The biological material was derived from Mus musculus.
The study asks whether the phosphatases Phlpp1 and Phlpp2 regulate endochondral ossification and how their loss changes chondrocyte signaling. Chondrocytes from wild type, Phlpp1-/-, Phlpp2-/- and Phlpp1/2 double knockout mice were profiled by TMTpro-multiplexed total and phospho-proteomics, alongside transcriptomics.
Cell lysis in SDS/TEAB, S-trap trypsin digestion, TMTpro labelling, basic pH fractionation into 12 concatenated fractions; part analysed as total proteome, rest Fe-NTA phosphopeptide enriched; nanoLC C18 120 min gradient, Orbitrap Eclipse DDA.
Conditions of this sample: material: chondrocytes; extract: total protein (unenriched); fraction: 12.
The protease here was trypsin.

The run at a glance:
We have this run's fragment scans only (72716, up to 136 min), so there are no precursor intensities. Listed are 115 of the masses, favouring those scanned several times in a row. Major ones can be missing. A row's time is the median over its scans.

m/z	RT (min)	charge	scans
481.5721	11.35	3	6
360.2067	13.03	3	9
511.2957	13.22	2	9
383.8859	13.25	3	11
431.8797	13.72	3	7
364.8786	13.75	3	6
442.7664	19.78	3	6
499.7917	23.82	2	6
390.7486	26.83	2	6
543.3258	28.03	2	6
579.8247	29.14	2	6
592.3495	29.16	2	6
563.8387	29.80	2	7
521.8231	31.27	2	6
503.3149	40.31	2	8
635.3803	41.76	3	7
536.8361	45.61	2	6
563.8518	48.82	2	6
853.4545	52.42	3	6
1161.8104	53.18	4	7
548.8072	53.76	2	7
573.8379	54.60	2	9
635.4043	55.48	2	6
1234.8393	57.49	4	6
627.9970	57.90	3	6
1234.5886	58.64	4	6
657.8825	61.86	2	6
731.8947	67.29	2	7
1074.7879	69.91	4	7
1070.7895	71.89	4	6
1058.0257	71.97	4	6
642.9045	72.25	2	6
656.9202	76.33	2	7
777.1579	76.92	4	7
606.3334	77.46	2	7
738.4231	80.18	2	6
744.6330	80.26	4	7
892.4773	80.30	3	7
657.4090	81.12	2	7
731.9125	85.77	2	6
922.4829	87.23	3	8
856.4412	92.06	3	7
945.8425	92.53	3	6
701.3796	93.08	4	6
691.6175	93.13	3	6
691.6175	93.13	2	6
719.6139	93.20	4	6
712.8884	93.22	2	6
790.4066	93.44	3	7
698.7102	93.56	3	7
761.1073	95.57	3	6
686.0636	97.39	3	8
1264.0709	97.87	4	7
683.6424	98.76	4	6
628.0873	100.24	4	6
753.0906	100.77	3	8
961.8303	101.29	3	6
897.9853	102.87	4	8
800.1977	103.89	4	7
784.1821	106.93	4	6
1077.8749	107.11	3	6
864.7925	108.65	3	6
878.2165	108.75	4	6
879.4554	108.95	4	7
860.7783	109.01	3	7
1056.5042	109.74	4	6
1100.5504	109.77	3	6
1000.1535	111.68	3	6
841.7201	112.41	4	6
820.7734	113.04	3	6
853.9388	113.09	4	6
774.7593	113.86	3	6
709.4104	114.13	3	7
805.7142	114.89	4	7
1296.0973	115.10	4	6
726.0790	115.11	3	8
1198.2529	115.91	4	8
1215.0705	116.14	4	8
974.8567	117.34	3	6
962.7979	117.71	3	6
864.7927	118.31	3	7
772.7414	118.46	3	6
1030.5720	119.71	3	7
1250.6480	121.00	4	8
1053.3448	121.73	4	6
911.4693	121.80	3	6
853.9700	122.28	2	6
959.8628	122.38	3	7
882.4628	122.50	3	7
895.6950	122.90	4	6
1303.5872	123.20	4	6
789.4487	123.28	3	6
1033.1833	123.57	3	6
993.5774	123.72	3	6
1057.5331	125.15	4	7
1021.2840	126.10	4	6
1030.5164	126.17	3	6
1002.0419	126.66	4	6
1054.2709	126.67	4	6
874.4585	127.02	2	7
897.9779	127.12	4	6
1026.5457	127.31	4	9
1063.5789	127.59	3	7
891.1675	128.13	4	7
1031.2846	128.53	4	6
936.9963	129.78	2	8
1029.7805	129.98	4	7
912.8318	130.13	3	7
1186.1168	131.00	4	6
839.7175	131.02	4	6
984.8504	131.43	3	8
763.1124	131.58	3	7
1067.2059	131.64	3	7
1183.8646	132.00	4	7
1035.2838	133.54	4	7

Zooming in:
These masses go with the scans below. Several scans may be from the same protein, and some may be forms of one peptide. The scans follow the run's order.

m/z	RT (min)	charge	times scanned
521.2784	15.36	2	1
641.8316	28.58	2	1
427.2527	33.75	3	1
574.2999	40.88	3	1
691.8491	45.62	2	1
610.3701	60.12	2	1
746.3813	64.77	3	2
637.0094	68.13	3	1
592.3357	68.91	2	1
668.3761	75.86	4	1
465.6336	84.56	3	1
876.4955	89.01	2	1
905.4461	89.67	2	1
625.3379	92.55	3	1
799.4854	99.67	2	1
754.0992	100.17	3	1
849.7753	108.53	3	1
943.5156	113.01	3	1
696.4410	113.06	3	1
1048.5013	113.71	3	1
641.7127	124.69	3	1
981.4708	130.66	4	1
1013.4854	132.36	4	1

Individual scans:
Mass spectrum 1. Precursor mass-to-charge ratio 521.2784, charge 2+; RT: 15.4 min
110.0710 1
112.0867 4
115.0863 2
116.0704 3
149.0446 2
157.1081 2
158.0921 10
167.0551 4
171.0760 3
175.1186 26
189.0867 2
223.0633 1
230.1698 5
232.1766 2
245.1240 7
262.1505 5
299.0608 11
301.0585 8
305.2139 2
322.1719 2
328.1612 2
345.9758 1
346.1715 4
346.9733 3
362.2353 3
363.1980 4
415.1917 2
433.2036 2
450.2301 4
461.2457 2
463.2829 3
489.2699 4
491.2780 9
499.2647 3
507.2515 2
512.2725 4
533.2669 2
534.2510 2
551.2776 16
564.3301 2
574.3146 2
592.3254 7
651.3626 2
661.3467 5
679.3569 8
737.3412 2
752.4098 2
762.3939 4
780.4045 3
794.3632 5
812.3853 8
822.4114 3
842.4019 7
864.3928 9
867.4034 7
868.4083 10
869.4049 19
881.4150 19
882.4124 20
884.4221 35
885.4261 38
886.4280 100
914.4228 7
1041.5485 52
Best hit: [+304.2071]-GETSTSR - 99%
Source protein: ATPase MORC2A (Morc2a, Q69ZX6)
Peak annotations:
| m/z | ion |
|---|---|
| 112.0867 | imm(R-NH3) |
| 157.1081 | y1-H2O |
| 158.0921 | y1-NH3 |
| 175.1186 | y1 |
| 245.1240 | y2-NH3 |
| 262.1505 | y2 |
| 305.2139 | tag ion |
| 346.1715 | y3-NH3 |
| 362.2353 | b1 |
| 363.1980 | y3 |
| 433.2036 | y4-NH3 |
| 450.2301 | y4 |
| 463.2829 | a2 |
| 491.2780 | b2 |
| 512.2725 | prec-H2O++ |
| 533.2669 | y5-H2O |
| 534.2510 | y5-NH3 |
| 551.2776 | y5 |
| 564.3301 | a3 |
| 574.3146 | b3-H2O |
| 592.3254 | b3 |
| 651.3626 | a4 |
| 661.3467 | b4-H2O |
| 679.3569 | b4 |
| 752.4098 | a5 |
| 762.3939 | b5-H2O |
| 780.4045 | b5 |
| 1041.5485 | prec |

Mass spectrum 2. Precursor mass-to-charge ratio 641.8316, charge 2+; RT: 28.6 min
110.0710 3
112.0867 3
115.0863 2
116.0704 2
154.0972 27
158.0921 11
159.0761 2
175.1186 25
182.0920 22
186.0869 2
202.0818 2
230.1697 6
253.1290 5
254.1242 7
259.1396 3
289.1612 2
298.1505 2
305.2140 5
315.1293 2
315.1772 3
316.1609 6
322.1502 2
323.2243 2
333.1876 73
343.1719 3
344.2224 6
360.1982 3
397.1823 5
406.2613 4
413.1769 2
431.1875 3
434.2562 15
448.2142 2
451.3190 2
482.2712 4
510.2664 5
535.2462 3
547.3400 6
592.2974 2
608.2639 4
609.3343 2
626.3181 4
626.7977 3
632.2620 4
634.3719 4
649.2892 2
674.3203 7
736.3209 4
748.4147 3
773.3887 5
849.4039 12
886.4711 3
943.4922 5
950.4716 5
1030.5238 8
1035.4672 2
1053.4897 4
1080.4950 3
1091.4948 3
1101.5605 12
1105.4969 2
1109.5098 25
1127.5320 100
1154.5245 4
Best hit: [+304.2071]-EISNSDGTR - 99%
Source protein: Pre-mRNA-splicing factor RBM22 (Rbm22, Q8BHS3)
Peak annotations:
| m/z | ion |
|---|---|
| 112.0867 | imm(R-NH3) |
| 158.0921 | y1-NH3 |
| 175.1186 | y1 |
| 259.1396 | y2-NH3 |
| 305.2140 | tag ion |
| 315.1772 | y3-H2O |
| 316.1609 | y3-NH3 |
| 333.1876 | y3 |
| 406.2613 | a1 |
| 431.1875 | y4-NH3 |
| 434.2562 | b1 |
| 448.2142 | y4 |
| 535.2462 | y5 |
| 547.3400 | b2 |
| 632.2620 | y6-NH3 |
| 634.3719 | b3 |
| 649.2892 | y6 |
| 736.3209 | y7 |
| 748.4147 | b4 |
| 849.4039 | y8 |
| 950.4716 | b6 |

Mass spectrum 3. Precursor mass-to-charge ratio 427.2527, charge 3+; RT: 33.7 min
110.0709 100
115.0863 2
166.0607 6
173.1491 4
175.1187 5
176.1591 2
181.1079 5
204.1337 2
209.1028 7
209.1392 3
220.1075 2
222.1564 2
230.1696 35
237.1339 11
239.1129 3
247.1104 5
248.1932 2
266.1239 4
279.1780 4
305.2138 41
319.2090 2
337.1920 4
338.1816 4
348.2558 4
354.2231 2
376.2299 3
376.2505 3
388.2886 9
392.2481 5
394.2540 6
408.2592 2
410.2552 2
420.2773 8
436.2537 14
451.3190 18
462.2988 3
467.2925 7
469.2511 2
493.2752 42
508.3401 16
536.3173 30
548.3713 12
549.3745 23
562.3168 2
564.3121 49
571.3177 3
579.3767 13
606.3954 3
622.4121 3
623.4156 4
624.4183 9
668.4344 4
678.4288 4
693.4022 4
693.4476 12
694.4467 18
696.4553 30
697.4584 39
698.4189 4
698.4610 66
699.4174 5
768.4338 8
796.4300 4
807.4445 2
Best hit: [+304.2071]-MGAHAGK[+304.2071] - 98%
Source protein: Pre-mRNA-splicing factor RBM22 (Rbm22, Q8BHS3)
Peak annotations:
| m/z | ion |
|---|---|
| 110.0709 | imm(H) |
| 266.1239 | internal GAH |
| 305.2138 | tag ion |
| 408.2592 | a1 |
| 436.2537 | b1 |
| 451.3190 | y1 |
| 493.2752 | b2 |
| 508.3401 | y2 |
| 536.3173 | a3 |
| 564.3121 | b3 |
| 579.3767 | y3 |

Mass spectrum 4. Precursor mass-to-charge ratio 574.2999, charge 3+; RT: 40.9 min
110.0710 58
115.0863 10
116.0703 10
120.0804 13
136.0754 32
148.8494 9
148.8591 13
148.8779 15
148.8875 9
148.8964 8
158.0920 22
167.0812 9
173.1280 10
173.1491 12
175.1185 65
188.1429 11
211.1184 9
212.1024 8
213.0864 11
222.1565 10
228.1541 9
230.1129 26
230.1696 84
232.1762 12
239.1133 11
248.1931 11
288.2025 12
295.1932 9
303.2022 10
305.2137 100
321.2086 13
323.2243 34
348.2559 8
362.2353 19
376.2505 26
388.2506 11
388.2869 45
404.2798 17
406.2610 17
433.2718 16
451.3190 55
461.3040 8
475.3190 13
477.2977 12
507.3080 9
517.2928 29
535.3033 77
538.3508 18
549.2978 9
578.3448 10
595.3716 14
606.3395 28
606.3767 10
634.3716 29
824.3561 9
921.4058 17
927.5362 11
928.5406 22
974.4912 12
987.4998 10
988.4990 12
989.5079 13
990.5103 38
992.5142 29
Best hit: [+304.2071]-TEVC[+57.0215]QTC[+57.0215]SK[+304.2071] - 95%
Source protein: Pre-mRNA-splicing factor RBM22 (Rbm22, Q8BHS3)
Peak annotations:
| m/z | ion |
|---|---|
| 305.2137 | tag ion |
| 406.2610 | b1 |
| 451.3190 | y1 |
| 507.3080 | a2 |
| 517.2928 | b2-H2O |
| 535.3033 | b2 |
| 538.3508 | y2 |
| 606.3767 | a3 |
| 634.3716 | b3 |

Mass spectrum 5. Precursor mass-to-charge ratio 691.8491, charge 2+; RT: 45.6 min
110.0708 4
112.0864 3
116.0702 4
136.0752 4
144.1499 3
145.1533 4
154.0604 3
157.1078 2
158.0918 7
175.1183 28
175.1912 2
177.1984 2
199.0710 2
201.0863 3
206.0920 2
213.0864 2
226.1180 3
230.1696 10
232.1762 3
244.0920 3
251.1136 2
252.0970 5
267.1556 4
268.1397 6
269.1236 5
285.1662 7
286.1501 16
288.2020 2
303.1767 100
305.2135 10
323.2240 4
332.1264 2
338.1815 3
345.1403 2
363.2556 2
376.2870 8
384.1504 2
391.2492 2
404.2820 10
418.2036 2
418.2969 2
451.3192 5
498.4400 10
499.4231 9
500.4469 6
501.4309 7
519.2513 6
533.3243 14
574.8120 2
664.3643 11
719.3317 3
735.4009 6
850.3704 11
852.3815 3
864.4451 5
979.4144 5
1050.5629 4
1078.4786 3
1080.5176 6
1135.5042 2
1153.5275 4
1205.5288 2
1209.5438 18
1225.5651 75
Best hit: [+304.2071]-VEMAETDQR - 99%
Source protein: Ubiquitin carboxyl-terminal hydrolase 47 (Usp47, A0A1L1SV73)
Peak annotations:
| m/z | ion |
|---|---|
| 112.0864 | imm(R-NH3) |
| 157.1078 | y1-H2O |
| 158.0918 | y1-NH3 |
| 175.1183 | y1 |
| 201.0863 | internal AE |
| 244.0920 | internal DQ |
| 285.1662 | y2-H2O |
| 286.1501 | y2-NH3 |
| 303.1767 | y2 |
| 305.2135 | tag ion |
| 332.1264 | internal EMA |
| 345.1403 | internal TDQ |
| 376.2870 | a1 |
| 404.2820 | b1 |
| 418.2036 | y3 |
| 519.2513 | y4 |
| 533.3243 | b2 |
| 664.3643 | b3 |
| 719.3317 | y6 |
| 735.4009 | b4 |
| 850.3704 | y7 |
| 864.4451 | b5 |
| 979.4144 | y8 |
| 1080.5176 | b7 |

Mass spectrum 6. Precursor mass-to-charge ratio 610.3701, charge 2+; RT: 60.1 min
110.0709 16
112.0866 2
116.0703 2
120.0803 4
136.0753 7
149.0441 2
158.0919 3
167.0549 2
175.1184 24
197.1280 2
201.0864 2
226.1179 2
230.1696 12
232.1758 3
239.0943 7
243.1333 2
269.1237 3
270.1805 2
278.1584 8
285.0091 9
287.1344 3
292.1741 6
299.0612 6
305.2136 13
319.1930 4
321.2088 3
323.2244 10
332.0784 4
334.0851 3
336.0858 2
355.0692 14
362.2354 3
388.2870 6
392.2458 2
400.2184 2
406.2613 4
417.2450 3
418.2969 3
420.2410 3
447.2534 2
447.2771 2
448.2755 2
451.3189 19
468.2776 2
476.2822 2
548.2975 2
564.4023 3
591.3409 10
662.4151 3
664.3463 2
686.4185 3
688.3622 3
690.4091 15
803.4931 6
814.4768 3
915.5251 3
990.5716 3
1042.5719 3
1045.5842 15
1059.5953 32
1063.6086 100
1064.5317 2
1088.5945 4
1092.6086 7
Best hit: [+304.2071]-TQGVLLER - 99%
Source protein: Probable ATP-dependent RNA helicase DDX52 (Ddx52, Q8K301)
Peak annotations:
| m/z | ion |
|---|---|
| 112.0866 | imm(R-NH3) |
| 158.0919 | y1-NH3 |
| 175.1184 | y1 |
| 287.1344 | y2-NH3 |
| 305.2136 | tag ion |
| 400.2184 | y3-NH3 |
| 406.2613 | b1 |
| 417.2450 | y3 |
| 591.3409 | b3 |
| 662.4151 | a4 |
| 686.4185 | y6 |
| 690.4091 | b4 |
| 803.4931 | b5 |
| 814.4768 | y7 |

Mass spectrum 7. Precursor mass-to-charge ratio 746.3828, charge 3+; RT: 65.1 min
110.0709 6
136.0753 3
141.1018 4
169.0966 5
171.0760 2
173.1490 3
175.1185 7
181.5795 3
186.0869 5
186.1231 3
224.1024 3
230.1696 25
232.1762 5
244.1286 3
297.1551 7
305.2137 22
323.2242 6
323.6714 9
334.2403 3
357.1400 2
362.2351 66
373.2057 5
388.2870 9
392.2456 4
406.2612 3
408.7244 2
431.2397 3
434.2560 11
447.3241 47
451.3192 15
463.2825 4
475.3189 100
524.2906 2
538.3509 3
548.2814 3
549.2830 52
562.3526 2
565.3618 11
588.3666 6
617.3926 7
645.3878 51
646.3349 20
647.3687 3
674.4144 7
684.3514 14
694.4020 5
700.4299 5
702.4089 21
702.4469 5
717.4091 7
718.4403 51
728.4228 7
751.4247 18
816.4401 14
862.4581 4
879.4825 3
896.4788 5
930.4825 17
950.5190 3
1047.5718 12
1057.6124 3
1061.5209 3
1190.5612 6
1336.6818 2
Best hit: [+304.2071]-EDPVANMEPAQGENK[+304.2071] - 99%
Source protein: Dynein axonemal assembly factor 10 (Dnaaf10, Q8BGF3)
Peak annotations:
| m/z | ion |
|---|---|
| 297.1551 | internal PAQ |
| 305.2137 | tag ion |
| 406.2612 | a1 |
| 431.2397 | y5-H2O++ |
| 434.2560 | b1 |
| 451.3192 | y1 |
| 524.2906 | y7++ |
| 549.2830 | b2 |
| 565.3618 | y2 |
| 646.3349 | b3 |
| 694.4020 | y3 |
| 751.4247 | y4 |
| 816.4401 | b5 |
| 862.4581 | y5-NH3 |
| 879.4825 | y5 |
| 930.4825 | b6 |
| 950.5190 | y6 |
| 1047.5718 | y7 |
| 1061.5209 | b7 |
| 1190.5612 | b8 |

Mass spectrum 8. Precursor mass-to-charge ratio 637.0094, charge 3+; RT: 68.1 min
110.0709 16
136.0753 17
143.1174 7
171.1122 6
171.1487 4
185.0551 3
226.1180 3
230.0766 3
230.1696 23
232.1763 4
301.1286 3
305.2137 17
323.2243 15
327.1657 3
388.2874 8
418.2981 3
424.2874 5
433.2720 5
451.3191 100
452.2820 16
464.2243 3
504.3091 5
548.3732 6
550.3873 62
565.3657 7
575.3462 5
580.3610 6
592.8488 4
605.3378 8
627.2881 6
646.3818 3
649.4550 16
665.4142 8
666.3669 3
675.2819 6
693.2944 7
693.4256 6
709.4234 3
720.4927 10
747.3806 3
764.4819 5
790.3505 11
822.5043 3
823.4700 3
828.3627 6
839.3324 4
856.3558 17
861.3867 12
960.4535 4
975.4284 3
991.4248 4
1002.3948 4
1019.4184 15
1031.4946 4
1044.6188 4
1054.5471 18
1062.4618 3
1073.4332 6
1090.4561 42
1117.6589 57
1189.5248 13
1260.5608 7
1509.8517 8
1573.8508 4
Best hit: DNPQTHYYAVAVVK[+304.2071] - 99%
Source protein: Serotransferrin (TF, Q29443, Bos taurus), a common contaminant
Peak annotations:
| m/z | ion |
|---|---|
| 110.0709 | imm(H) |
| 136.0753 | imm(Y) |
| 143.1174 | internal AV-CO |
| 171.1122 | internal AV |
| 226.1180 | internal PQ |
| 230.0766 | b2 |
| 301.1286 | internal HY |
| 305.2137 | tag ion |
| 327.1657 | internal PQT |
| 451.3191 | y1 |
| 464.2243 | internal PQTH |
| 550.3873 | y2 |
| 627.2881 | internal PQTHY |
| 649.4550 | y3 |
| 675.2819 | b6-H2O |
| 693.2944 | b6 |
| 720.4927 | y4 |
| 790.3505 | internal PQTHYY |
| 828.3627 | a7 |
| 839.3324 | b7-NH3 |
| 856.3558 | b7 |
| 991.4248 | a8 |
| 1002.3948 | b8-NH3 |
| 1019.4184 | b8 |
| 1062.4618 | a9 |
| 1073.4332 | b9-NH3 |
| 1090.4561 | b9 |
| 1189.5248 | b10 |
| 1260.5608 | b11 |

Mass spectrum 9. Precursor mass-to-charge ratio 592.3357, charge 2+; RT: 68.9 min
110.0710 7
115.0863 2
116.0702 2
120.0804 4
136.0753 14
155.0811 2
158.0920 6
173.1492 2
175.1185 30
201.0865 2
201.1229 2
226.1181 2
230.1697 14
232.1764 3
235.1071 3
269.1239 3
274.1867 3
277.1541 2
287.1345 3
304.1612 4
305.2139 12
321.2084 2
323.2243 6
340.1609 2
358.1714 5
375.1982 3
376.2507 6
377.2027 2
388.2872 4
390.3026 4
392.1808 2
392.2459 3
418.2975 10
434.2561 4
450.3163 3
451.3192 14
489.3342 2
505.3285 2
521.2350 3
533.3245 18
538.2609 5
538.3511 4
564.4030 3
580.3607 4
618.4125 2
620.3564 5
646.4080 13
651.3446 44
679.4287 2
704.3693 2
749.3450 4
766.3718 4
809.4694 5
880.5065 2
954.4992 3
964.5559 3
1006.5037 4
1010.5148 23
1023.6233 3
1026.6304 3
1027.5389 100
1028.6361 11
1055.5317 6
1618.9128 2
Best hit: [+304.2071]-IDIYAER - 99%
Source protein: ATPase MORC2A (Morc2a, Q69ZX6)
Peak annotations:
| m/z | ion |
|---|---|
| 136.0753 | imm(Y) |
| 158.0920 | y1-NH3 |
| 175.1185 | y1 |
| 287.1345 | y2-NH3 |
| 304.1612 | y2 |
| 305.2139 | tag ion |
| 358.1714 | y3-NH3 |
| 375.1982 | y3 |
| 390.3026 | a1 |
| 392.1808 | internal DIY |
| 418.2975 | b1 |
| 505.3285 | a2 |
| 521.2350 | y4-NH3 |
| 533.3245 | b2 |
| 538.2609 | y4 |
| 618.4125 | a3 |
| 646.4080 | b3 |
| 651.3446 | y5 |
| 749.3450 | y6-NH3 |
| 766.3718 | y6 |
| 809.4694 | b4 |
| 880.5065 | b5 |

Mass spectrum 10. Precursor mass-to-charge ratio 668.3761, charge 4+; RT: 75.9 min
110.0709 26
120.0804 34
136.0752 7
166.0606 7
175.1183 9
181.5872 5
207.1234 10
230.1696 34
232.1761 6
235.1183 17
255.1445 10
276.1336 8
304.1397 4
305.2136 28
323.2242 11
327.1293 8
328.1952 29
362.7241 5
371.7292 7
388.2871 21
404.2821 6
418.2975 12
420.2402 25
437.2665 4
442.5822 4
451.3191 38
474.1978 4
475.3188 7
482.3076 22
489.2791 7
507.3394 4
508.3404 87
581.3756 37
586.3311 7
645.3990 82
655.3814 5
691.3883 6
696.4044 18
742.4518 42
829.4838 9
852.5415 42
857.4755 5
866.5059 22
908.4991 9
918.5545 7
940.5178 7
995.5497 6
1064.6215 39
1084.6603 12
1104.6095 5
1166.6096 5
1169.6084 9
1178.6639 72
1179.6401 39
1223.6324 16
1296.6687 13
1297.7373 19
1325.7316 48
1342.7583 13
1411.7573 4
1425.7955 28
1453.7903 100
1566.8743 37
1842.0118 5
Best hit: [+304.2071]-DK[+304.2071]PDNFQLFQSPHGK[+304.2071] - 99%
Source protein: Serotransferrin (TF, Q29443, Bos taurus), a common contaminant
Peak annotations:
| m/z | ion |
|---|---|
| 110.0709 | imm(H) |
| 120.0804 | imm(F) |
| 207.1234 | internal PH-CO |
| 235.1183 | internal PH |
| 276.1336 | internal FQ |
| 305.2136 | tag ion |
| 327.1293 | internal PDN |
| 371.7292 | y4++ |
| 420.2402 | b1 |
| 451.3191 | y1 |
| 474.1978 | internal PDNF |
| 508.3404 | y2 |
| 645.3990 | y3 |
| 742.4518 | y4 |
| 829.4838 | y5 |
| 852.5415 | b2 |
| 857.4755 | b9++ |
| 940.5178 | y6-NH3 |
| 1064.6215 | b4 |
| 1104.6095 | y7 |
| 1178.6639 | b5 |
| 1297.7373 | a6 |
| 1325.7316 | b6 |
| 1425.7955 | a7 |
| 1453.7903 | b7 |
| 1566.8743 | b8 |
| 1842.0118 | b10 |

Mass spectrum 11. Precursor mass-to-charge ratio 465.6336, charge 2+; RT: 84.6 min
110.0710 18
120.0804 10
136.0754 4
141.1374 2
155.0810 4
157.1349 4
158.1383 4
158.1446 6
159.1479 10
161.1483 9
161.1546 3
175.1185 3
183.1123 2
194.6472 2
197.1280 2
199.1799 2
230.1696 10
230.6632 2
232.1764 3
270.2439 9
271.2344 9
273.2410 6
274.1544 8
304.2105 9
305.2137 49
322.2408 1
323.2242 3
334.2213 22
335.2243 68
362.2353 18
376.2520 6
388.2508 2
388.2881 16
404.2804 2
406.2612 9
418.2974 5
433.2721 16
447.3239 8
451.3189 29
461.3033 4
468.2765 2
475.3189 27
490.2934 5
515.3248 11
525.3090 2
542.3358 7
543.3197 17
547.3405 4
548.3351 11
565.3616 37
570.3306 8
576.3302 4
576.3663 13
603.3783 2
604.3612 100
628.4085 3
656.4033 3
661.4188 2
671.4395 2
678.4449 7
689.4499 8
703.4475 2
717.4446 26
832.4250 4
Best hit: unidentified

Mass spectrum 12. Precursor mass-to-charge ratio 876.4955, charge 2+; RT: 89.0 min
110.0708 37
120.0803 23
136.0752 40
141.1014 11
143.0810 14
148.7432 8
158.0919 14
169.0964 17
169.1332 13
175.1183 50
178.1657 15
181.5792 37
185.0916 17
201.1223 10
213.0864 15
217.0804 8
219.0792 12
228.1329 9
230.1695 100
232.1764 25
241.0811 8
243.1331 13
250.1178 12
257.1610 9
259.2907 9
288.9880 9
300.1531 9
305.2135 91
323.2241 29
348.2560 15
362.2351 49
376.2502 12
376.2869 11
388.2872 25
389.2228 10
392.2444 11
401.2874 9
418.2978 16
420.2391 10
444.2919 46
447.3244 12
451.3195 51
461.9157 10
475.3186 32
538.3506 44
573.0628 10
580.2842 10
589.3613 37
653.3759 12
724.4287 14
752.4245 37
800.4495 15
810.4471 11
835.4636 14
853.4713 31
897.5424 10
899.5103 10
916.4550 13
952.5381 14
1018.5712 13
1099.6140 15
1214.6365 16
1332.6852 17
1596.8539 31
Best hit: [+304.2071]-GLNYTVFDSK[+304.2071] - 99%
Source protein: Dynein axonemal assembly factor 10 (Dnaaf10, Q8BGF3)
Peak annotations:
| m/z | ion |
|---|---|
| 120.0803 | imm(F) |
| 136.0752 | imm(Y) |
| 305.2135 | tag ion |
| 362.2351 | b1 |
| 447.3244 | a2 |
| 451.3195 | y1 |
| 475.3186 | b2 |
| 538.3506 | y2 |
| 589.3613 | b3 |
| 653.3759 | y3 |
| 724.4287 | a4 |
| 752.4245 | b4 |
| 800.4495 | y4 |
| 835.4636 | b5-H2O |
| 853.4713 | b5 |
| 899.5103 | y5 |
| 952.5381 | b6 |
| 1099.6140 | b7 |
| 1214.6365 | b8 |

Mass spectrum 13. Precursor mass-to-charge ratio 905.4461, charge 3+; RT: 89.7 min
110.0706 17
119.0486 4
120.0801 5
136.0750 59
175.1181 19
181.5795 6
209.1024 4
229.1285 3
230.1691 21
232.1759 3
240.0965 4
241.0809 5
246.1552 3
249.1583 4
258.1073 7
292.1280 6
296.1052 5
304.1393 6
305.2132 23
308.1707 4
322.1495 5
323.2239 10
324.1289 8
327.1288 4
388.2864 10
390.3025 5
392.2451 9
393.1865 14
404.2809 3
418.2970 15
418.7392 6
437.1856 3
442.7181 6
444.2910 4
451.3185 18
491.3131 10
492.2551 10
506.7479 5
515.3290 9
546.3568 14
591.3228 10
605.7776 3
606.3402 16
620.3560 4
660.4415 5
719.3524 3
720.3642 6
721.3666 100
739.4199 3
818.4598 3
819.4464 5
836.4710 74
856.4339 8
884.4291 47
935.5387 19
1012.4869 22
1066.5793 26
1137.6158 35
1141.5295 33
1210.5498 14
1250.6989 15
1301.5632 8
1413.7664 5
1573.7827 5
Best hit: [+304.2071]-SVDDYQEC[+57.0215]YLAMVPSHAVVAR - 99%
Source protein: Serotransferrin (TF, Q29443, Bos taurus), a common contaminant
Peak annotations:
| m/z | ion |
|---|---|
| 110.0706 | imm(H) |
| 136.0750 | imm(Y) |
| 175.1181 | y1 |
| 209.1024 | internal HA |
| 229.1285 | y2-NH3 |
| 240.0965 | internal QE-H2O |
| 246.1552 | y2 |
| 258.1073 | internal QE |
| 292.1280 | internal YQ |
| 304.1393 | internal PSH-H2O |
| 305.2132 | tag ion |
| 308.1707 | internal HAV |
| 322.1495 | internal PSH |
| 392.2451 | b1 |
| 393.1865 | internal PSHA |
| 418.7392 | y8++ |
| 437.1856 | internal C[+57.0215]YL |
| 444.2910 | y4 |
| 491.3131 | b2 |
| 492.2551 | internal PSHAV |
| 515.3290 | y5 |
| 591.3228 | internal PSHAVV |
| 606.3402 | b3 |
| 721.3666 | b4 |
| 739.4199 | y7 |
| 818.4598 | y8-H2O |
| 819.4464 | y8-NH3 |
| 836.4710 | y8 |
| 856.4339 | a5 |
| 884.4291 | b5 |
| 935.5387 | y9 |
| 1012.4869 | b6 |
| 1066.5793 | y10 |
| 1137.6158 | y11 |
| 1141.5295 | b7 |
| 1250.6989 | y12 |
| 1301.5632 | b8 |
| 1413.7664 | y13 |
| 1573.7827 | y14 |

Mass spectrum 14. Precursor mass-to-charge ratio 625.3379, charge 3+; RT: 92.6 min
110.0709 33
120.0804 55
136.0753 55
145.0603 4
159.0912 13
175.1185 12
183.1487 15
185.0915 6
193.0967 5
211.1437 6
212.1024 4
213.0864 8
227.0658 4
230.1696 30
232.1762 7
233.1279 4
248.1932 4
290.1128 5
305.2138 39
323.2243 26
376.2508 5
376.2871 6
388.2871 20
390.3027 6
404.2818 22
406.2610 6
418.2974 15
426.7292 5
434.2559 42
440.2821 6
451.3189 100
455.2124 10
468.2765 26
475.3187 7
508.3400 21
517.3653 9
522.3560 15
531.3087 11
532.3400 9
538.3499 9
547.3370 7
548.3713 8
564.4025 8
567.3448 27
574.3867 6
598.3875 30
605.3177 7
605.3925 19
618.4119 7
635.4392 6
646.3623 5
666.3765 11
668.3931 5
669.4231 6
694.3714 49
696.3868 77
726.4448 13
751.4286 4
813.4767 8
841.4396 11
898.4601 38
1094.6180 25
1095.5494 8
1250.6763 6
Best hit: [+304.2071]-EPYFGYSGAFK[+304.2071] - 99%
Source protein: Serotransferrin (TF, Q29443, Bos taurus), a common contaminant
Peak annotations:
| m/z | ion |
|---|---|
| 120.0804 | imm(F) |
| 136.0753 | imm(Y) |
| 145.0603 | internal SG |
| 305.2138 | tag ion |
| 406.2610 | a1 |
| 434.2559 | b1 |
| 451.3189 | y1 |
| 531.3087 | b2 |
| 598.3875 | y2 |
| 666.3765 | a3 |
| 669.4231 | y3 |
| 694.3714 | b3 |
| 726.4448 | y4 |
| 813.4767 | y5 |
| 841.4396 | b4 |
| 898.4601 | b5 |

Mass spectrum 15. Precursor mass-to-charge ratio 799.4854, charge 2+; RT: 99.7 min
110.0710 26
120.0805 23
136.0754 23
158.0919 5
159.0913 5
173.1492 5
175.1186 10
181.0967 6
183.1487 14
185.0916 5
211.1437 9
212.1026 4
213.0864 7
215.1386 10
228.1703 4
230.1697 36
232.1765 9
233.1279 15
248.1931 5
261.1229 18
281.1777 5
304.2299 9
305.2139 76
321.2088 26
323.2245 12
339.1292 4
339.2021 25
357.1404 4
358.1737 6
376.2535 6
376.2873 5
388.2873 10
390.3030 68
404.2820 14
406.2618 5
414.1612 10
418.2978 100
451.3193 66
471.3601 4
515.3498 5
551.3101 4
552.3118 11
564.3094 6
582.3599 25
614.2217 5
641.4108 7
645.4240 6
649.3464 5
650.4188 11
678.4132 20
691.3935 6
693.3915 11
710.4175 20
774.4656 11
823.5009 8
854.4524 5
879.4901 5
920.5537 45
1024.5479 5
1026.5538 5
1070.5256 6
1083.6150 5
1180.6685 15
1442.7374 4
Best hit: [+304.2071]-LPYPLQMK[+304.2071] - 99%
Source protein: Endoplasmic reticulum membrane protein complex subunit 7 (Emc7, Q9EP72)
Peak annotations:
| m/z | ion |
|---|---|
| 136.0754 | imm(Y) |
| 183.1487 | internal PL-CO |
| 211.1437 | internal PL |
| 233.1279 | internal PY-CO |
| 261.1229 | internal PY |
| 305.2139 | tag ion |
| 339.2021 | internal PLQ |
| 358.1737 | internal PYP |
| 390.3030 | a1 |
| 418.2978 | b1 |
| 451.3193 | y1 |
| 515.3498 | b2 |
| 582.3599 | y2 |
| 650.4188 | a3 |
| 678.4132 | b3 |
| 693.3915 | y3-NH3 |
| 710.4175 | y3 |
| 823.5009 | y4 |
| 920.5537 | y5 |
| 1083.6150 | y6 |
| 1180.6685 | y7 |

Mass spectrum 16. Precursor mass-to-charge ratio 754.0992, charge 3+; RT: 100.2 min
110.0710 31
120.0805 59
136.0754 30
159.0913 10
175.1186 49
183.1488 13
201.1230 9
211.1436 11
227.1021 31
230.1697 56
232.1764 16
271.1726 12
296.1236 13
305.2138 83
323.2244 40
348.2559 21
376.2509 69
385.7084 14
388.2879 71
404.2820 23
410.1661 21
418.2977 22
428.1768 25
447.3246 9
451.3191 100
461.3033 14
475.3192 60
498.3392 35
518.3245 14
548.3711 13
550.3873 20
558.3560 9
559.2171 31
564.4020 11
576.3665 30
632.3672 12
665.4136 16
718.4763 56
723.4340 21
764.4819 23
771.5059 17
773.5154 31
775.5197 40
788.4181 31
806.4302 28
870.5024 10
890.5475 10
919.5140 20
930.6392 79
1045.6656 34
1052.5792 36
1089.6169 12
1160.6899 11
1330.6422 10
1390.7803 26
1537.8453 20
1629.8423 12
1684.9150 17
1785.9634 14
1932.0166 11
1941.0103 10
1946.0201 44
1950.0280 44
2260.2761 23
Best hit: [+304.2071]-AVTFFTEDDK[+304.2071]PLLR - 99%
Source protein: Probable ATP-dependent RNA helicase DDX52 (Ddx52, Q8K301)
Peak annotations:
| m/z | ion |
|---|---|
| 120.0805 | imm(F) |
| 175.1186 | y1 |
| 271.1726 | y2-NH3 |
| 305.2138 | tag ion |
| 348.2559 | a1 |
| 376.2509 | b1 |
| 447.3246 | a2 |
| 475.3192 | b2 |
| 498.3392 | y4 |
| 548.3711 | a3 |
| 558.3560 | b3-H2O |
| 576.3665 | b3 |
| 723.4340 | b4 |
| 870.5024 | b5 |
| 930.6392 | y5 |
| 1045.6656 | y6 |
| 1160.6899 | y7 |
| 1330.6422 | b9 |
| 1390.7803 | y9 |
| 1537.8453 | y10 |
| 1684.9150 | y11 |
| 1785.9634 | y12 |
| 2260.2761 | prec |

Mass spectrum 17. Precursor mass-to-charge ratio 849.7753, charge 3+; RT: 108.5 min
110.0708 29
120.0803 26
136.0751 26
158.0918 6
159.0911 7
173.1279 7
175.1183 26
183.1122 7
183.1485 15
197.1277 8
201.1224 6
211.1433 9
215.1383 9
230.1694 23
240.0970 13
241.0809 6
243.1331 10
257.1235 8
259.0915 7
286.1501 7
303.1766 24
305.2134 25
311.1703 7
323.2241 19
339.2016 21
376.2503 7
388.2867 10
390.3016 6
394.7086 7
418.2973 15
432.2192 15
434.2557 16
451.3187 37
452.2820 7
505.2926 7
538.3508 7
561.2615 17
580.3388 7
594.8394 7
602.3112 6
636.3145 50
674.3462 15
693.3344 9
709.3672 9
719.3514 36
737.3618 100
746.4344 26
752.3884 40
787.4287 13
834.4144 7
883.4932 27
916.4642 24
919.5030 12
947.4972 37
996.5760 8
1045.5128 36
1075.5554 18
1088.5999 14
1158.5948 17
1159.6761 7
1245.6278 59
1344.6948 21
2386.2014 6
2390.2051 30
Best hit: [+304.2071]-ESDTPLQQVSIEEILEEQR - 99%
Source protein: U6 snRNA-associated Sm-like protein LSm1 (Lsm1, Q8VC85)
Peak annotations:
| m/z | ion |
|---|---|
| 158.0918 | y1-NH3 |
| 173.1279 | internal SI-CO |
| 175.1183 | y1 |
| 183.1122 | internal SI-H2O |
| 183.1485 | internal PL-CO |
| 201.1224 | internal SI |
| 211.1433 | internal PL |
| 215.1383 | internal IE-CO |
| 241.0809 | internal EE-H2O |
| 243.1331 | internal IE |
| 257.1235 | internal QQ |
| 259.0915 | internal EE |
| 286.1501 | y2-NH3 |
| 303.1766 | y2 |
| 305.2134 | tag ion |
| 339.2016 | internal PLQ |
| 432.2192 | y3 |
| 434.2557 | b1 |
| 561.2615 | y4 |
| 636.3145 | b3 |
| 674.3462 | y5 |
| 709.3672 | a4 |
| 719.3514 | b4-H2O |
| 737.3618 | b4 |
| 787.4287 | y6 |
| 834.4144 | b5 |
| 916.4642 | y7 |
| 919.5030 | a6 |
| 947.4972 | b6 |
| 1045.5128 | y8 |
| 1075.5554 | b7 |
| 1158.5948 | y9 |
| 1245.6278 | y10 |
| 1344.6948 | y11 |

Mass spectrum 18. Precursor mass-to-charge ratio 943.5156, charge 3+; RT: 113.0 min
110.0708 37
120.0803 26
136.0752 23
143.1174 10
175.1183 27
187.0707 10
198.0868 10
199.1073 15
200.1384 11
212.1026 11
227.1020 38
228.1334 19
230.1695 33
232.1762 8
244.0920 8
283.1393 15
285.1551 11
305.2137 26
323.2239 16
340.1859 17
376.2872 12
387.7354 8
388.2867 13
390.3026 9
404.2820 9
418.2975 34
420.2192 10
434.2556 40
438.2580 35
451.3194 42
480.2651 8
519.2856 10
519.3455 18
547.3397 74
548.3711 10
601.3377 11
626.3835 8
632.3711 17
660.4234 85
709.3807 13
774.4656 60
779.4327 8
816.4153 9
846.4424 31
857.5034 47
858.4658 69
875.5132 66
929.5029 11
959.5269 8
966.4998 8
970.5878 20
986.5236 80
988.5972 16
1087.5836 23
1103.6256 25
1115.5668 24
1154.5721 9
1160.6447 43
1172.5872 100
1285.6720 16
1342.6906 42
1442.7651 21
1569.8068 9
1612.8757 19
Best hit: [+304.2071]-EIINTIDGVGGLGIGEGAPEIVTGSR - 99%
Source protein: Dynein axonemal assembly factor 10 (Dnaaf10, Q8BGF3)
Peak annotations:
| m/z | ion |
|---|---|
| 175.1183 | y1 |
| 187.0707 | internal GE |
| 199.1073 | internal PE-CO |
| 200.1384 | internal IN-CO |
| 227.1020 | internal PE |
| 228.1334 | internal IN |
| 244.0920 | internal GEG |
| 285.1551 | internal GGLG |
| 305.2137 | tag ion |
| 340.1859 | internal PEI |
| 420.2192 | y4 |
| 434.2556 | b1 |
| 519.2856 | y5 |
| 519.3455 | a2 |
| 547.3397 | b2 |
| 632.3711 | y6 |
| 660.4234 | b3 |
| 774.4656 | b4 |
| 857.5034 | b5-H2O |
| 858.4658 | y8 |
| 875.5132 | b5 |
| 929.5029 | y9 |
| 970.5878 | b6-H2O |
| 986.5236 | y10 |
| 988.5972 | b6 |
| 1103.6256 | b7 |
| 1115.5668 | y11 |
| 1154.5721 | y12-H2O |
| 1160.6447 | b8 |
| 1172.5872 | y12 |
| 1285.6720 | y13 |
| 1342.6906 | y14 |
| 1569.8068 | y17 |
Probably co-isolated: [+304.2071]-FQEHLQLQNLGINPANIGFSTLTM[+15.9949]ESDK[+304.2071] (4+), giving y1 451.3194, b3 709.3807, b4 846.4424, b5 959.5269, b6 1087.5836, b9 1442.7651, b11 1612.8757

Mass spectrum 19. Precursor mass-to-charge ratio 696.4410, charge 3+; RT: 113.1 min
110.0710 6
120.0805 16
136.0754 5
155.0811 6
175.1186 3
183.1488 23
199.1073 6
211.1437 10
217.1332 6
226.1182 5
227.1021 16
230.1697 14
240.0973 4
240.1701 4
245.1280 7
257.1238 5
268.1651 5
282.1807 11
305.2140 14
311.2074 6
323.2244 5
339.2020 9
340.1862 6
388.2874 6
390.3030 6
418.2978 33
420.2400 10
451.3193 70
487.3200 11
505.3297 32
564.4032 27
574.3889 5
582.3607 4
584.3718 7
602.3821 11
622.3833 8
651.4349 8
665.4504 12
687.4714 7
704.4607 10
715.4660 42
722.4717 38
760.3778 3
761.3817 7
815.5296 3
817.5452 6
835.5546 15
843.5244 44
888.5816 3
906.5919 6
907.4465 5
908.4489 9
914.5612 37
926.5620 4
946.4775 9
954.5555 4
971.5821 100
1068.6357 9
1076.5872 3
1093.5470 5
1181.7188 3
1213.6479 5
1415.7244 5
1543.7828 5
Best hit: [+304.2071]-LSPIQAGPLALGTLK[+304.2071] - 99%
Source protein: Integrator complex assembly factor BRAT1 (Brat1, Q8C3R1)
Peak annotations:
| m/z | ion |
|---|---|
| 155.0811 | internal GP |
| 183.1488 | internal PI-CO |
| 211.1437 | internal PI |
| 226.1182 | internal AGP |
| 257.1238 | internal QAG |
| 268.1651 | internal GPL |
| 282.1807 | internal PLA |
| 305.2140 | tag ion |
| 339.2020 | internal PIQ |
| 390.3030 | a1 |
| 418.2978 | b1 |
| 451.3193 | y1 |
| 487.3200 | b2-H2O |
| 505.3297 | b2 |
| 564.4032 | y2 |
| 574.3889 | a3 |
| 584.3718 | b3-H2O |
| 602.3821 | b3 |
| 665.4504 | y3 |
| 687.4714 | a4 |
| 704.4607 | y4-H2O |
| 715.4660 | b4 |
| 722.4717 | y4 |
| 815.5296 | a5 |
| 817.5452 | y5-H2O |
| 835.5546 | y5 |
| 843.5244 | b5 |
| 888.5816 | y6-H2O |
| 906.5919 | y6 |
| 914.5612 | b6 |
| 954.5555 | b7-NH3 |
| 971.5821 | b7 |
| 1068.6357 | b8 |
| 1181.7188 | b9 |

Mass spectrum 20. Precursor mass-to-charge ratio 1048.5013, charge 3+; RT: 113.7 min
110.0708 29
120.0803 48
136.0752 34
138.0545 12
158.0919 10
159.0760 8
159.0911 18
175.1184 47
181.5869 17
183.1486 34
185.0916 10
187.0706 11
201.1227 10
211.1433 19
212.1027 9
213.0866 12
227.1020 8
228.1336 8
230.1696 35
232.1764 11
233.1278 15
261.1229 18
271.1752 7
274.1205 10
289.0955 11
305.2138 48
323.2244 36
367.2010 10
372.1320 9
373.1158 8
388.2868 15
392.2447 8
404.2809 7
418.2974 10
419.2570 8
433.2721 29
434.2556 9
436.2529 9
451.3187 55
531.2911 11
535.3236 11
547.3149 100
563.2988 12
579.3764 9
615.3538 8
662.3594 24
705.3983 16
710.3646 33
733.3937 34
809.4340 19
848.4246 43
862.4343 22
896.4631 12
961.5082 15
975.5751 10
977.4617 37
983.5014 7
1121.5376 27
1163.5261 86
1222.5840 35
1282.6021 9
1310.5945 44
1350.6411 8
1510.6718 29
Best hit: [+304.2071]-QNWEDADFPILC[+57.0215]QTC[+57.0215]LGENPYIR - 99%
Source protein: Pre-mRNA-splicing factor RBM22 (Rbm22, Q8BHS3)
Peak annotations:
| m/z | ion |
|---|---|
| 120.0803 | imm(F) |
| 136.0752 | imm(Y) |
| 158.0919 | y1-NH3 |
| 159.0760 | internal DA-CO |
| 159.0911 | imm(W) |
| 175.1184 | y1 |
| 183.1486 | internal PI-CO |
| 187.0706 | internal DA |
| 211.1433 | internal PI |
| 212.1027 | internal NP |
| 233.1278 | internal PY-CO |
| 261.1229 | internal PY |
| 271.1752 | y2-NH3 |
| 274.1205 | internal LC[+57.0215] |
| 289.0955 | internal C[+57.0215]Q |
| 305.2138 | tag ion |
| 433.2721 | b1 |
| 531.2911 | y4-NH3 |
| 547.3149 | b2 |
| 662.3594 | y5 |
| 705.3983 | a3 |
| 733.3937 | b3 |
| 848.4246 | y7 |
| 862.4343 | b4 |
| 961.5082 | y8 |
| 977.4617 | b5 |
| 1121.5376 | y9 |
| 1163.5261 | b7 |
| 1222.5840 | y10 |
| 1282.6021 | a8 |
| 1310.5945 | b8 |
| 1350.6411 | y11 |
| 1510.6718 | y12 |

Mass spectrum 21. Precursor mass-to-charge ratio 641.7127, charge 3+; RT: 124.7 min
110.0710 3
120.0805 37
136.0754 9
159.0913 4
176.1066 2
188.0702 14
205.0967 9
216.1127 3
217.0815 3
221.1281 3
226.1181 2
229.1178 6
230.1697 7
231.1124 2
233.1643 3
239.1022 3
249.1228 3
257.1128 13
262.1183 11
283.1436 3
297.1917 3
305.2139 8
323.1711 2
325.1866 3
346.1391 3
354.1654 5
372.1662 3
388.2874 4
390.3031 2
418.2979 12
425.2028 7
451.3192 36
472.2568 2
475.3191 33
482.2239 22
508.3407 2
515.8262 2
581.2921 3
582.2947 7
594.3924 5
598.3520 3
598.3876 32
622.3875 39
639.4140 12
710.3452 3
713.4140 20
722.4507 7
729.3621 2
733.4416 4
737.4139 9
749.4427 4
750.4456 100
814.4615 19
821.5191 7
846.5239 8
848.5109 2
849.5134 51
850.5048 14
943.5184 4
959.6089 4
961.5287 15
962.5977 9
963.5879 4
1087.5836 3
Best hit: [+304.2071]-LGFQVIFTDFK[+304.2071] - 99%
Source protein: TATA box-binding protein-like 1 (Tbpl1, P62340)
Peak annotations:
| m/z | ion |
|---|---|
| 120.0805 | imm(F) |
| 205.0967 | internal GF |
| 217.0815 | internal TD |
| 221.1281 | internal FT-CO |
| 231.1124 | internal FT-H2O |
| 249.1228 | internal FT |
| 305.2139 | tag ion |
| 390.3031 | a1 |
| 418.2979 | b1 |
| 451.3192 | y1 |
| 475.3191 | b2 |
| 594.3924 | a3 |
| 598.3876 | y2 |
| 622.3875 | b3 |
| 713.4140 | y3 |
| 722.4507 | a4 |
| 750.4456 | b4 |
| 814.4615 | y4 |
| 821.5191 | a5 |
| 849.5134 | b5 |
| 943.5184 | y5-H2O |
| 961.5287 | y5 |
| 962.5977 | b6 |

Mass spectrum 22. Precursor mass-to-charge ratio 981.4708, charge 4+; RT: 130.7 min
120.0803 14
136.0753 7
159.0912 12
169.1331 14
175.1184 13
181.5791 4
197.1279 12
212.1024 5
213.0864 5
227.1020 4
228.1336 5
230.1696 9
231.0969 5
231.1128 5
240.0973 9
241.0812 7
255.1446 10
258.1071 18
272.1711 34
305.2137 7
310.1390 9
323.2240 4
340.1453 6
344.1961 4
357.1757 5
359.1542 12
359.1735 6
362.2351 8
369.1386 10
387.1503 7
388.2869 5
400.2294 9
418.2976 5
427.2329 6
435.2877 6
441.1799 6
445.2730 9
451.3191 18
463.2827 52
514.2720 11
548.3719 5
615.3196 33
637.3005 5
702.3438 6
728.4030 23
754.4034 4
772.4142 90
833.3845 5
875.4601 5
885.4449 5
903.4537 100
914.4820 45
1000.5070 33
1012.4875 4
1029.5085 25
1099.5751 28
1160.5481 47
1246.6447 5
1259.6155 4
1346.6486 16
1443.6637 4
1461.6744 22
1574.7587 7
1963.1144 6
Best hit: [+304.2071]-GTPPDMPVFTEQMVQEEQIDSVMDWLTNQPR - 99%
Source protein: a variant or close relative of BOS complex subunit NCLN (Ncln, Q8VCM8)
Peak annotations:
| m/z | ion |
|---|---|
| 120.0803 | imm(F) |
| 159.0912 | imm(W) |
| 169.1331 | internal PV-CO |
| 175.1184 | y1 |
| 197.1279 | internal PV |
| 213.0864 | internal PD |
| 228.1336 | internal VQ |
| 231.0969 | internal TE |
| 240.0973 | internal EQ-H2O |
| 255.1446 | y2-NH3 |
| 258.1071 | internal EQ |
| 272.1711 | y2 |
| 305.2137 | tag ion |
| 310.1390 | internal PPD |
| 344.1961 | internal PVF |
| 357.1757 | internal VQE |
| 359.1542 | internal TEQ |
| 359.1735 | internal QMV |
| 362.2351 | b1 |
| 369.1386 | internal QEE-H2O |
| 387.1503 | internal QEE |
| 400.2294 | y3 |
| 435.2877 | a2 |
| 441.1799 | internal PPDM |
| 445.2730 | b2-H2O |
| 463.2827 | b2 |
| 514.2720 | y4 |
| 615.3196 | y5 |
| 637.3005 | internal PPDMPV |
| 702.3438 | internal PVFTEQ |
| 728.4030 | y6 |
| 754.4034 | b5-H2O |
| 772.4142 | b5 |
| 875.4601 | a6 |
| 885.4449 | b6-H2O |
| 903.4537 | b6 |
| 914.4820 | y7 |
| 1000.5070 | b7 |
| 1012.4875 | y8-NH3 |
| 1029.5085 | y8 |
| 1099.5751 | b8 |
| 1160.5481 | y9 |
| 1246.6447 | b9 |
| 1259.6155 | y10 |
| 1346.6486 | y11 |
| 1443.6637 | y12-H2O |
| 1461.6744 | y12 |
| 1574.7587 | y13 |

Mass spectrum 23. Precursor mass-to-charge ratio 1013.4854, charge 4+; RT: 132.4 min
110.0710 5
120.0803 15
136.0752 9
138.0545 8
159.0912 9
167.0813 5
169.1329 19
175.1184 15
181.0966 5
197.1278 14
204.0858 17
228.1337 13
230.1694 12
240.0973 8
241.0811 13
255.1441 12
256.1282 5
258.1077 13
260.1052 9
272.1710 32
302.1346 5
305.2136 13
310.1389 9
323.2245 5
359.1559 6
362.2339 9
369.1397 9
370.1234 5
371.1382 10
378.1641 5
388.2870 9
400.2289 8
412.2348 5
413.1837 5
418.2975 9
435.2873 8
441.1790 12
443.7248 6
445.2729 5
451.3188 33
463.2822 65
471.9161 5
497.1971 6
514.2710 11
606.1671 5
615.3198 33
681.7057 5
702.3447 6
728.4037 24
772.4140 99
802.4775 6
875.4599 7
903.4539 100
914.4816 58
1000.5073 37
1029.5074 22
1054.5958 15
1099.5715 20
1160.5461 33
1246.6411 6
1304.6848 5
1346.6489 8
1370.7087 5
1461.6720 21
Best hit: [+304.2071]-GTPPDMPVFTEQMQVQEEQIDSVMDWLTNQPR - 99%
Source protein: BOS complex subunit NCLN (Ncln, Q8VCM8)
Peak annotations:
| m/z | ion |
|---|---|
| 120.0803 | imm(F) |
| 159.0912 | imm(W) |
| 169.1329 | internal PV-CO |
| 175.1184 | y1 |
| 197.1278 | internal PV |
| 228.1337 | internal QV |
| 240.0973 | internal EQ-H2O |
| 255.1441 | y2-NH3 |
| 258.1077 | internal EQ |
| 260.1052 | internal QM |
| 272.1710 | y2 |
| 302.1346 | internal DSV |
| 305.2136 | tag ion |
| 310.1389 | internal PPD |
| 359.1559 | internal TEQ |
| 362.2339 | b1 |
| 378.1641 | internal FTE |
| 400.2289 | y3 |
| 435.2873 | a2 |
| 441.1790 | internal PPDM |
| 445.2729 | b2-H2O |
| 463.2822 | b2 |
| 514.2710 | y4 |
| 615.3198 | y5 |
| 702.3447 | internal PVFTEQ |
| 728.4037 | y6 |
| 772.4140 | b5 |
| 875.4599 | a6 |
| 903.4539 | b6 |
| 914.4816 | y7 |
| 1000.5073 | b7 |
| 1029.5074 | y8 |
| 1099.5715 | b8 |
| 1160.5461 | y9 |
| 1246.6411 | b9 |
| 1346.6489 | y11 |
| 1461.6720 | y12 |

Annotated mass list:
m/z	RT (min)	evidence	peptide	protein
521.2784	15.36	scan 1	[+304.2071]-GETSTSR	Morc2a
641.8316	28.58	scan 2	[+304.2071]-EISNSDGTR	Rbm22
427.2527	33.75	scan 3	[+304.2071]-MGAHAGK[+304.2071]	Rbm22
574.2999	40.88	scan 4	[+304.2071]-TEVC[+57.0215]QTC[+57.0215]SK[+304.2071]	Rbm22
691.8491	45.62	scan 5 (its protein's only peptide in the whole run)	[+304.2071]-VEMAETDQR	Usp47 (rests on one peptide)
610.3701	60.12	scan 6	[+304.2071]-TQGVLLER	Ddx52
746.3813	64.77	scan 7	[+304.2071]-EDPVANMEPAQGENK[+304.2071]	Dnaaf10
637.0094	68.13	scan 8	DNPQTHYYAVAVVK[+304.2071]	TF of Bos taurus, a contaminant
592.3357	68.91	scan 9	[+304.2071]-IDIYAER	Morc2a
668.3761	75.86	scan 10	[+304.2071]-DK[+304.2071]PDNFQLFQSPHGK[+304.2071]	TF of Bos taurus, a contaminant
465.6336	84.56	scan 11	unknown	-
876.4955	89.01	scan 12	[+304.2071]-GLNYTVFDSK[+304.2071]	Dnaaf10
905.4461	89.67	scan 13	[+304.2071]-SVDDYQEC[+57.0215]YLAMVPSHAVVAR	TF of Bos taurus, a contaminant
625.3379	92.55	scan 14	[+304.2071]-EPYFGYSGAFK[+304.2071]	TF of Bos taurus, a contaminant
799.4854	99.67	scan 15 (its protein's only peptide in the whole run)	[+304.2071]-LPYPLQMK[+304.2071]	Emc7 (rests on one peptide)
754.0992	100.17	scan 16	[+304.2071]-AVTFFTEDDK[+304.2071]PLLR	Ddx52
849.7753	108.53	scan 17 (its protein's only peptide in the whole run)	[+304.2071]-ESDTPLQQVSIEEILEEQR	Lsm1 (rests on one peptide)
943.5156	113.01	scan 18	[+304.2071]-EIINTIDGVGGLGIGEGAPEIVTGSR	Dnaaf10
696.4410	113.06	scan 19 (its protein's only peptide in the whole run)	[+304.2071]-LSPIQAGPLALGTLK[+304.2071]	Brat1 (rests on one peptide)
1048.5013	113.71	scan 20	[+304.2071]-QNWEDADFPILC[+57.0215]QTC[+57.0215]LGENPYIR	Rbm22
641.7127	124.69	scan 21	[+304.2071]-LGFQVIFTDFK[+304.2071]	Tbpl1
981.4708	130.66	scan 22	[+304.2071]-GTPPDMPVFTEQMVQEEQIDSVMDWLTNQPR	a variant or close relative of Ncln
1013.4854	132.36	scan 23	[+304.2071]-GTPPDMPVFTEQMQVQEEQIDSVMDWLTNQPR	Ncln

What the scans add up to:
- Scans 1 and 9: 2 peptides of ATPase MORC2A (Morc2a, Q69ZX6). These scans cover residues 48-54 and 658-664 of its 1030 residues.
- Scans 2, 3, 4 and 20: 4 peptides of Pre-mRNA-splicing factor RBM22 (Rbm22, Q8BHS3). These scans cover residues 13-35, 68-76, 124-132 and 410-416 of its 420 residues.
- Scans 6 and 16: 2 peptides of Probable ATP-dependent RNA helicase DDX52 (Ddx52, Q8K301). These scans cover residues 74-81 and 513-526 of its 598 residues.
- Scans 7, 12 and 18: 3 peptides of Dynein axonemal assembly factor 10 (Dnaaf10, Q8BGF3). These scans cover residues 16-25, 112-137 and 150-164 of its 357 residues.
- Scans 8, 10, 13 and 14: 4 peptides of Serotransferrin (TF, Q29443, Bos taurus), a common contaminant. These scans cover residues 107-120, 206-216, 257-277 and 300-314 of its 704 residues.
- Scans 22 and 23: 2 peptides of BOS complex subunit NCLN (Ncln, Q8VCM8) or of its close relatives.